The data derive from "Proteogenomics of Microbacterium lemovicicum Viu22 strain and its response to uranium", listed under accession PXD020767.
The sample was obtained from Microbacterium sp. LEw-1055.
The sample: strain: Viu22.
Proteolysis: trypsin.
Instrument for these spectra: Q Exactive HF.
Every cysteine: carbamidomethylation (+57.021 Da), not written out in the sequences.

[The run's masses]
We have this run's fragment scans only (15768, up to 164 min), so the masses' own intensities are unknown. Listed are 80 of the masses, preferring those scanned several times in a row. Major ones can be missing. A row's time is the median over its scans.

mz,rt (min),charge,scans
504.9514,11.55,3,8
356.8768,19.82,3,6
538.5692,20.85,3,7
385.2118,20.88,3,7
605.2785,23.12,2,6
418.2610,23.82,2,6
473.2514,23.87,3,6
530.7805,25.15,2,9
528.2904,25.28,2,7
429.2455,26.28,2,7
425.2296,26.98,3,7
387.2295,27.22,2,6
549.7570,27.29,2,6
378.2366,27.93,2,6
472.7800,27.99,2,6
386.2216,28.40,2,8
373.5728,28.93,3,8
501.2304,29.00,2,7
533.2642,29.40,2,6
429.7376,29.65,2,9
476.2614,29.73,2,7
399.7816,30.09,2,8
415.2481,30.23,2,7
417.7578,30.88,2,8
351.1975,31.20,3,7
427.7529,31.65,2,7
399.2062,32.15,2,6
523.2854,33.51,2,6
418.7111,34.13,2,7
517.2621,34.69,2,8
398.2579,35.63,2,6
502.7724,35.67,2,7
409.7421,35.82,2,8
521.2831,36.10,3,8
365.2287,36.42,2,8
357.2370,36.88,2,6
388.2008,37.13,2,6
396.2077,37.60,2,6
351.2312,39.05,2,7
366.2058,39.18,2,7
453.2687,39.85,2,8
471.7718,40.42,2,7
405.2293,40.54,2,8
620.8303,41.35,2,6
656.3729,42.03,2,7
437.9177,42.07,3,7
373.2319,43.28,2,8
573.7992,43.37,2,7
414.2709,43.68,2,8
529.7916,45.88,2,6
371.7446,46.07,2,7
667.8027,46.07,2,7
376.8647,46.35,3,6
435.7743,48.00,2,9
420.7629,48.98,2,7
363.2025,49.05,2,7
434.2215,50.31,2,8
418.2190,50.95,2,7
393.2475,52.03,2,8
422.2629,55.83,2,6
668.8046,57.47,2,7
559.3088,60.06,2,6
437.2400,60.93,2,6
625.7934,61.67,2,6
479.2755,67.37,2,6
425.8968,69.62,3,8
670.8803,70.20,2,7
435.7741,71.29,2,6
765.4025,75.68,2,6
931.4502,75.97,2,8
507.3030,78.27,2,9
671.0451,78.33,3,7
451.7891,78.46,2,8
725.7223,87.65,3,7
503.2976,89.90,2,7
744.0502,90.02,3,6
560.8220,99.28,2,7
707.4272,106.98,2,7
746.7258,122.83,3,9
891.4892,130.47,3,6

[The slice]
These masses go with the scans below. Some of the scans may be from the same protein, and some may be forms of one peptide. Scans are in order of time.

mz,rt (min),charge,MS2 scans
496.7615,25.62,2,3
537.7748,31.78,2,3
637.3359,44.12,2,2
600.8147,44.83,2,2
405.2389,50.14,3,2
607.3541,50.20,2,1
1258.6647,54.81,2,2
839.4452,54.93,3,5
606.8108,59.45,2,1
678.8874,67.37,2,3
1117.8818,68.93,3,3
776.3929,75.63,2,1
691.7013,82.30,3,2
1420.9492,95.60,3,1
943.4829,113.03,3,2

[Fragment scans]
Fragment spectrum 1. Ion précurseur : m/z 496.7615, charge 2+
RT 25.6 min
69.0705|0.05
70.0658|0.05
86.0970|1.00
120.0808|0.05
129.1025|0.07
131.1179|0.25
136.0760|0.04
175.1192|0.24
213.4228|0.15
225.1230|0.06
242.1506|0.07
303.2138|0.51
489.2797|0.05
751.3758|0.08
Proposed sequence: IQFDADKR 0.99
Peaks accounted for: 86.0970 immonium L/I, 303.2138 y2, 175.1192 y1, 751.3758 y6, 242.1506 b2, 225.1230 b2-NH3, 120.0808 immonium F, 489.2797 y4

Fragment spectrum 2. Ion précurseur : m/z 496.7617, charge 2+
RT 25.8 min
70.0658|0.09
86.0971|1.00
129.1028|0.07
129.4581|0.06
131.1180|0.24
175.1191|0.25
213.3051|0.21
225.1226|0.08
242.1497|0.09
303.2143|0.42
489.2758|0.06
The same precursor as scan 1 and at about the same time. Shared peaks include that scan's b2, y1, y2 and y4.
Proposed sequence: IQFDADKR 0.99
Peaks accounted for: 86.0971 immonium L/I, 303.2143 y2, 175.1191 y1, 242.1497 b2, 225.1226 b2-NH3, 489.2758 y4

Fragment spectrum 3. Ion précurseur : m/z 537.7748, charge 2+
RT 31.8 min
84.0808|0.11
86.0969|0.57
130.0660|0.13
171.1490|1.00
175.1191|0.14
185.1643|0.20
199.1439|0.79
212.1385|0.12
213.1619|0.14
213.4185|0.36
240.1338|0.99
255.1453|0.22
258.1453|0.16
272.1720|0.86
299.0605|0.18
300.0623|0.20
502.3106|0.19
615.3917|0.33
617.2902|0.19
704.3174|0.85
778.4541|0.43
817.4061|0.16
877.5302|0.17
Proposed sequence: GTVLSSEEPR 0.99
Peaks accounted for: 240.1338 b3-H2O, 272.1720 y2, 704.3174 y6, 86.0969 immonium L/I, 255.1453 y2-NH3, 185.1643 int VL-CO, 617.2902 y5, 258.1453 b3, 817.4061 y7, 213.1619 int VL, 175.1191 y1
Probably mixed in: VVVYIAQKR/2 at m/z 538.34, with 199.1439 b2, 502.3106 y4, 615.3917 y5, 778.4541 y6, 877.5302 y7

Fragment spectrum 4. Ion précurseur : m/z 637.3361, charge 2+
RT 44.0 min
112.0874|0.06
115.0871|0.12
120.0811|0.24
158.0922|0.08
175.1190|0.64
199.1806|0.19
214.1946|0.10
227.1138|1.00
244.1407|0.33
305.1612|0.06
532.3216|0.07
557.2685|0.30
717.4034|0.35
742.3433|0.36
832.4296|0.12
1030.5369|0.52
Proposed sequence: SRPTDANPLFR 0.99
Peaks accounted for: 227.1138 b2-NH3, 175.1190 y1, 1030.5369 y9, 742.3433 b7, 717.4034 y6, 244.1407 b2, 557.2685 b5, 120.0811 immonium F, 832.4296 y7, 158.0922 y1-NH3, 532.3216 y4, 305.1612 y2-NH3, 112.0874 immonium R-NH3

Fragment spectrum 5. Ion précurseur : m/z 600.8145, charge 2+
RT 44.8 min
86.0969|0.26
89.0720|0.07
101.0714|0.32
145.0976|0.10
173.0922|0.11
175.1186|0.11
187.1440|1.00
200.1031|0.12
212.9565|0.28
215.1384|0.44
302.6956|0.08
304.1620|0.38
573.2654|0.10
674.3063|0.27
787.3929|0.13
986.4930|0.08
Proposed sequence: TLAQITGPDER 0.99
Peaks accounted for: 187.1440 a2, 215.1384 b2, 304.1620 y2, 101.0714 immonium Q, 674.3063 y6, 86.0969 immonium L/I, 787.3929 y7, 200.1031 int AQ, 175.1186 y1, 573.2654 y5, 986.4930 y9

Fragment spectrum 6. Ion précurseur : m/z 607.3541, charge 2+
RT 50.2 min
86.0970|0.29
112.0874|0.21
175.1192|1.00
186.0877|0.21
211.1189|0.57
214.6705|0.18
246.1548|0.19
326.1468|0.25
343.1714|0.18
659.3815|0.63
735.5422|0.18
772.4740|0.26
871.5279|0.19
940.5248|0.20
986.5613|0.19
Proposed sequence: ARDVLSLGQVR 0.99
Peaks accounted for: 175.1192 y1, 659.3815 y6, 211.1189 b2-NH3, 86.0970 immonium L/I, 772.4740 y7, 326.1468 b3-NH3, 186.0877 int GQ, 112.0874 immonium R-NH3, 940.5248 b9, 986.5613 y9, 871.5279 y8, 343.1714 b3

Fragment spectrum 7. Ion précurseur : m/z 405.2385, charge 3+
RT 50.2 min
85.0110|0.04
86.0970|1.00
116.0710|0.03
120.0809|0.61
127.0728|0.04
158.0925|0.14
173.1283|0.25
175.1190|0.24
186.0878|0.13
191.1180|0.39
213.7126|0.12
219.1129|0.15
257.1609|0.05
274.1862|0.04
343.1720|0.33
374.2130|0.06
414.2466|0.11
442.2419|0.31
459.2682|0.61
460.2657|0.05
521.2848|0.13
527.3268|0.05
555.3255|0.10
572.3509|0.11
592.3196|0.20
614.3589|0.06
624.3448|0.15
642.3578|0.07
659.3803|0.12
Same neutral mass as scan 6, in a different charge state and at about the same time. The peaks in common include scan 6's b3, y1 and y6.
Proposed sequence: ARDVLSLGQVR 0.99
Peaks accounted for: 86.0970 immonium L/I, 459.2682 y4, 343.1720 b3, 442.2419 b4, 175.1190 y1, 624.3448 b6-H2O, 158.0925 y1-NH3, 186.0878 int GQ, 659.3803 y6, 572.3509 y5, 414.2466 a4, 555.3255 b5, 642.3578 b6, 614.3589 a6, 527.3268 a5, 257.1609 y2-NH3, 274.1862 y2

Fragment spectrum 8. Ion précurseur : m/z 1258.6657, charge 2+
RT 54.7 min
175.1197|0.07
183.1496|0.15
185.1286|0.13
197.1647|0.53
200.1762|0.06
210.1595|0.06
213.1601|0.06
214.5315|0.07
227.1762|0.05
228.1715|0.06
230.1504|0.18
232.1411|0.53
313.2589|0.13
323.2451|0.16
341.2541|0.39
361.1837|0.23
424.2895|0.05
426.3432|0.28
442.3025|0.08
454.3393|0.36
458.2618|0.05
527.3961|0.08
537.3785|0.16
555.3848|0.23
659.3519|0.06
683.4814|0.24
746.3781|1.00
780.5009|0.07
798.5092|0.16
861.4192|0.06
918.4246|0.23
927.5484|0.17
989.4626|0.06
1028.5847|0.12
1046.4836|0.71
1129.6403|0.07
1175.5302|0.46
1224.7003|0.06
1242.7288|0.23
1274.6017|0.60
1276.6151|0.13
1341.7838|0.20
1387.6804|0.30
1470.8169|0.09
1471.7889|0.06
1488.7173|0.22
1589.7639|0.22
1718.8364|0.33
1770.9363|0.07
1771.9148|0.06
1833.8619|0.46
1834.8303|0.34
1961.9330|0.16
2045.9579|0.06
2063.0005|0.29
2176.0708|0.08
Proposed sequence: KVIITKDETTIVEGAGDSGQIEGR 0.99
Peaks accounted for: 746.3781 y7, 1046.4836 y11, 1274.6017 y13, 232.1411 y2, 1833.8619 y18, 1175.5302 y12, 341.2541 b3, 454.3393 b4, 1718.8364 y17, 1387.6804 y14, 2063.0005 y20, 426.3432 a4, 683.4814 b6, 918.4246 y9, 1242.7288 b11, 555.3848 b5, 361.1837 y3, 1488.7173 y15, 1589.7639 y16, 1341.7838 b12, 230.1504 int TK, 927.5484 b8, 323.2451 b3-H2O, 798.5092 b7, 537.3785 b5-H2O, 1961.9330 y19, 313.2589 a3, 1028.5847 b9, 1470.8169 b13, 2176.0708 y21, 175.1197 y1, 780.5009 b7-H2O, 1770.9363 b17, 1129.6403 b10, 200.1762 a2, 213.1601 int VI, 210.1595 b2-H2O, 228.1715 b2, 659.3519 y6, 989.4626 y10, 861.4192 y8, 2045.9579 y20-NH3, 1224.7003 b11-H2O, 227.1762 int II, 458.2618 int ITKD

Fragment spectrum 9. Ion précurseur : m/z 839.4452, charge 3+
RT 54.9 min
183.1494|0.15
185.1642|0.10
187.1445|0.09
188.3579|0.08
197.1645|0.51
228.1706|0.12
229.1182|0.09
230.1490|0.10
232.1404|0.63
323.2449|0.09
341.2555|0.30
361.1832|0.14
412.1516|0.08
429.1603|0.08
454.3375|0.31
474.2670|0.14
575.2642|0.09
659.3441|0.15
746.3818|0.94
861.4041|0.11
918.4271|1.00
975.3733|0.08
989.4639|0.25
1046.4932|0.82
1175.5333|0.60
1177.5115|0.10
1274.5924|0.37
Same neutral mass as scan 8, in a different charge state and at about the same time. Shared peaks include scan 8's y6, y7, y8, y9, y10, y11, y12 and y13.
Proposed sequence: KVIITKDETTIVEGAGDSGQIEGR 0.99
Peaks accounted for: 918.4271 y9, 746.3818 y7, 1046.4932 y11, 232.1404 y2, 1175.5333 y12, 1274.5924 y13, 454.3375 b4, 341.2555 b3, 989.4639 y10, 659.3441 y6, 361.1832 y3, 474.2670 y4, 228.1706 b2, 861.4041 y8, 230.1490 int TK, 229.1182 int VE, 323.2449 b3-H2O

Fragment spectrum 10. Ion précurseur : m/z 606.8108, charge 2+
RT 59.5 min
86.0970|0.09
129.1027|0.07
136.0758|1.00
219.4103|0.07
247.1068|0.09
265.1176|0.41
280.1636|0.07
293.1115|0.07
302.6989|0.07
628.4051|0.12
Proposed sequence: EYYEPTVLAK 0.60 or something else 0.40
Peaks accounted for: 136.0758 immonium Y, 265.1176 a2, 628.4051 y6, 86.0970 immonium L/I, 293.1115 b2, 129.1027 y1-H2O

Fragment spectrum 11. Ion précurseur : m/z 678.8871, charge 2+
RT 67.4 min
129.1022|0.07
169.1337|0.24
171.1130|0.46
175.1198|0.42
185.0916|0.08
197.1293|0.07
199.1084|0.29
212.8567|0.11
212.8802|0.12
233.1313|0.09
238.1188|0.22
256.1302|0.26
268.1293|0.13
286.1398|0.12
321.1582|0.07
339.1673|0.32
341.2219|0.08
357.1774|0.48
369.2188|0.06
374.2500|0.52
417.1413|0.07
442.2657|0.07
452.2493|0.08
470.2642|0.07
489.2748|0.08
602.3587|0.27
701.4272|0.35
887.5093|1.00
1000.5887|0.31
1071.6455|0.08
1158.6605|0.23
Proposed sequence: TPSAIWVIDAKR 0.99
Peaks accounted for: 887.5093 y7, 374.2500 y3, 357.1774 b4, 171.1130 a2, 175.1198 y1, 701.4272 y6, 339.1673 b4-H2O, 1000.5887 y8, 199.1084 b2, 602.3587 y5, 256.1302 int PSA, 1158.6605 y10, 238.1188 int PSA-H2O, 268.1293 b3-H2O, 286.1398 b3, 452.2493 b5-H2O, 1071.6455 y9, 489.2748 y4, 185.0916 int PS, 442.2657 a5, 470.2642 b5

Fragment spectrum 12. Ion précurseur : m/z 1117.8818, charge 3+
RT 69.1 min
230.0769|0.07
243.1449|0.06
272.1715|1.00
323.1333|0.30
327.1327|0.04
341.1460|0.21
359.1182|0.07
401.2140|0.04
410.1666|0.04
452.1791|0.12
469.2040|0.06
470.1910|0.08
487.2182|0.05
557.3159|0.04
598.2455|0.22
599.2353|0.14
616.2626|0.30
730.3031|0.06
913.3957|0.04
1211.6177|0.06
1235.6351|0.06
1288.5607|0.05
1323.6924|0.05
Proposed sequence: [Acetyl]-SDNKENTVTEQPVAAATTEAPAEVVAEREPR 0.90
Peaks accounted for: 272.1715 y2, 616.2626 b5, 598.2455 b5-H2O, 599.2353 b5-NH3, 470.1910 b4-NH3, 359.1182 b3, 230.0769 int DN, 469.2040 b4-H2O, 1211.6177 y23^2+, 730.3031 b6, 243.1449 int NK, 1235.6351 y11-NH3, 487.2182 b4, 1323.6924 y12, 1288.5607 b11, 401.2140 y3, 913.3957 b8-NH3, 557.3159 y4

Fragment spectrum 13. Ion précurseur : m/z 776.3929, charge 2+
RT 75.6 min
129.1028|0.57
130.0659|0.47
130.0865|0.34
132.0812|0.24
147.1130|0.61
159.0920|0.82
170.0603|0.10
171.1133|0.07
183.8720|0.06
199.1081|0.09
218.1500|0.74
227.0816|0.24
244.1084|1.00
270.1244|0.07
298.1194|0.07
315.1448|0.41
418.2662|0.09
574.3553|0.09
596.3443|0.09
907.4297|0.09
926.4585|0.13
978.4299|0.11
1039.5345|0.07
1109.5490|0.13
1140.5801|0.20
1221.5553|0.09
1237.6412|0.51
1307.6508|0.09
Proposed sequence: unidentified

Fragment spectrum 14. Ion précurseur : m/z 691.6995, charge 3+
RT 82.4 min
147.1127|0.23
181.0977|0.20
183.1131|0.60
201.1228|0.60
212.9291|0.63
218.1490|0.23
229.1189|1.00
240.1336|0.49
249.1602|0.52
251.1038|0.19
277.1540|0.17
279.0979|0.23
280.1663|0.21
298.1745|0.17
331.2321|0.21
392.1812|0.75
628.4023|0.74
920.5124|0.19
Proposed sequence: LDYLVEKEYYEPTVLAK 0.90
Peaks accounted for: 229.1189 b2, 392.1812 b3, 628.4023 y6, 201.1228 a2, 249.1602 int YL-CO, 147.1127 y1, 279.0979 int DY, 218.1490 y2, 331.2321 y3, 280.1663 int PTV-H2O, 920.5124 y8, 251.1038 int DY-CO, 277.1540 int YL, 298.1745 int PTV

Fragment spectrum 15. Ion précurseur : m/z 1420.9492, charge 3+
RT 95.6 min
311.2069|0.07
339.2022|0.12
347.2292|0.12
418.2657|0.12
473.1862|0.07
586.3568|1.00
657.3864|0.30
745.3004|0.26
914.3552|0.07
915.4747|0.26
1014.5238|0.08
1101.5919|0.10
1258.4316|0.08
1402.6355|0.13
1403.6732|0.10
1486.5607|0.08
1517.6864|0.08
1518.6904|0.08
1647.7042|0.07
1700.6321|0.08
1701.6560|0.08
Proposed sequence: AKADDDEPGEDDEVDVEELDVTDLEDGDESVEEAPAAVTK 0.60 or something else 0.40
Peaks accounted for: 586.3568 y6, 657.3864 y7, 915.4747 y9, 745.3004 b7, 339.2022 int PAAV, 418.2657 y4, 347.2292 y3, 1101.5919 y11, 1518.6904 y15 isotope, 1517.6864 y15, 1486.5607 b14, 473.1862 int DVEE

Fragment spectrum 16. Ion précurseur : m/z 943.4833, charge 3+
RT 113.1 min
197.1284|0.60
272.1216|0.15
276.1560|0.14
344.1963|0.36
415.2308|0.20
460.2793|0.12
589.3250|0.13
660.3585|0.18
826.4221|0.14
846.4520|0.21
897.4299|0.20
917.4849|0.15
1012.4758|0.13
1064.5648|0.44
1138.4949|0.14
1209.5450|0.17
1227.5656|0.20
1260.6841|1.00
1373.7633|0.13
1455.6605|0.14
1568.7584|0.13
Proposed sequence: AGTTVSHTAADGSAVELPVFASVAEAIEK 0.90
Peaks accounted for: 1260.6841 y12, 197.1284 int PV, 1064.5648 y10, 344.1963 int PVF, 846.4520 y8, 1227.5656 b14, 897.4299 b10, 660.3585 y6, 1209.5450 b14-H2O, 917.4849 y9, 1455.6605 b16, 276.1560 y2, 1138.4949 b13-H2O, 1373.7633 y13, 1012.4758 b11, 589.3250 y5, 1568.7584 b17, 460.2793 y4

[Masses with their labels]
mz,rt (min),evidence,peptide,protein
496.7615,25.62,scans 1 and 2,IQFDADKR,Ribonucleoside-diphosphate reductase (A0A147ESZ2)
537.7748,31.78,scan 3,GTVLSSEEPR,-
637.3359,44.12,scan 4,SRPTDANPLFR,-
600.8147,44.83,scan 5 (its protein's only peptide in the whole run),TLAQITGPDER,murF (rests on one peptide)
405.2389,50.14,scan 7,ARDVLSLGQVR,-
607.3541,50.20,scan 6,ARDVLSLGQVR,-
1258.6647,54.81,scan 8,KVIITKDETTIVEGAGDSGQIEGR,-
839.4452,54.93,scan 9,KVIITKDETTIVEGAGDSGQIEGR,-
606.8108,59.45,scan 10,EYYEPTVLAK (uncertain),"Ribonucleoside-diphosphate reductase (A0A147ESZ2), if the peptide is right"
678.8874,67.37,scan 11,TPSAIWVIDAKR,-
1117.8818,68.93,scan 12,[Acetyl]-SDNKENTVTEQPVAAATTEAPAEVVAEREPR,-
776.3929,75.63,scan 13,not assigned,-
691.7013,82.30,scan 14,LDYLVEKEYYEPTVLAK,Ribonucleoside-diphosphate reductase (A0A147ESZ2)
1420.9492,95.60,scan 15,AKADDDEPGEDDEVDVEELDVTDLEDGDESVEEAPAAVTK (uncertain),-
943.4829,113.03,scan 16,AGTTVSHTAADGSAVELPVFASVAEAIEK,-

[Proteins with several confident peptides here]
- Scans 1, 2 and 14: 2 peptides of Ribonucleoside-diphosphate reductase (NS220_17100, A0A147ESZ2, Microbacterium testaceum). These scans cover residues 38-45 and 69-85 of its 718 residues. Scan 10 may belong here too.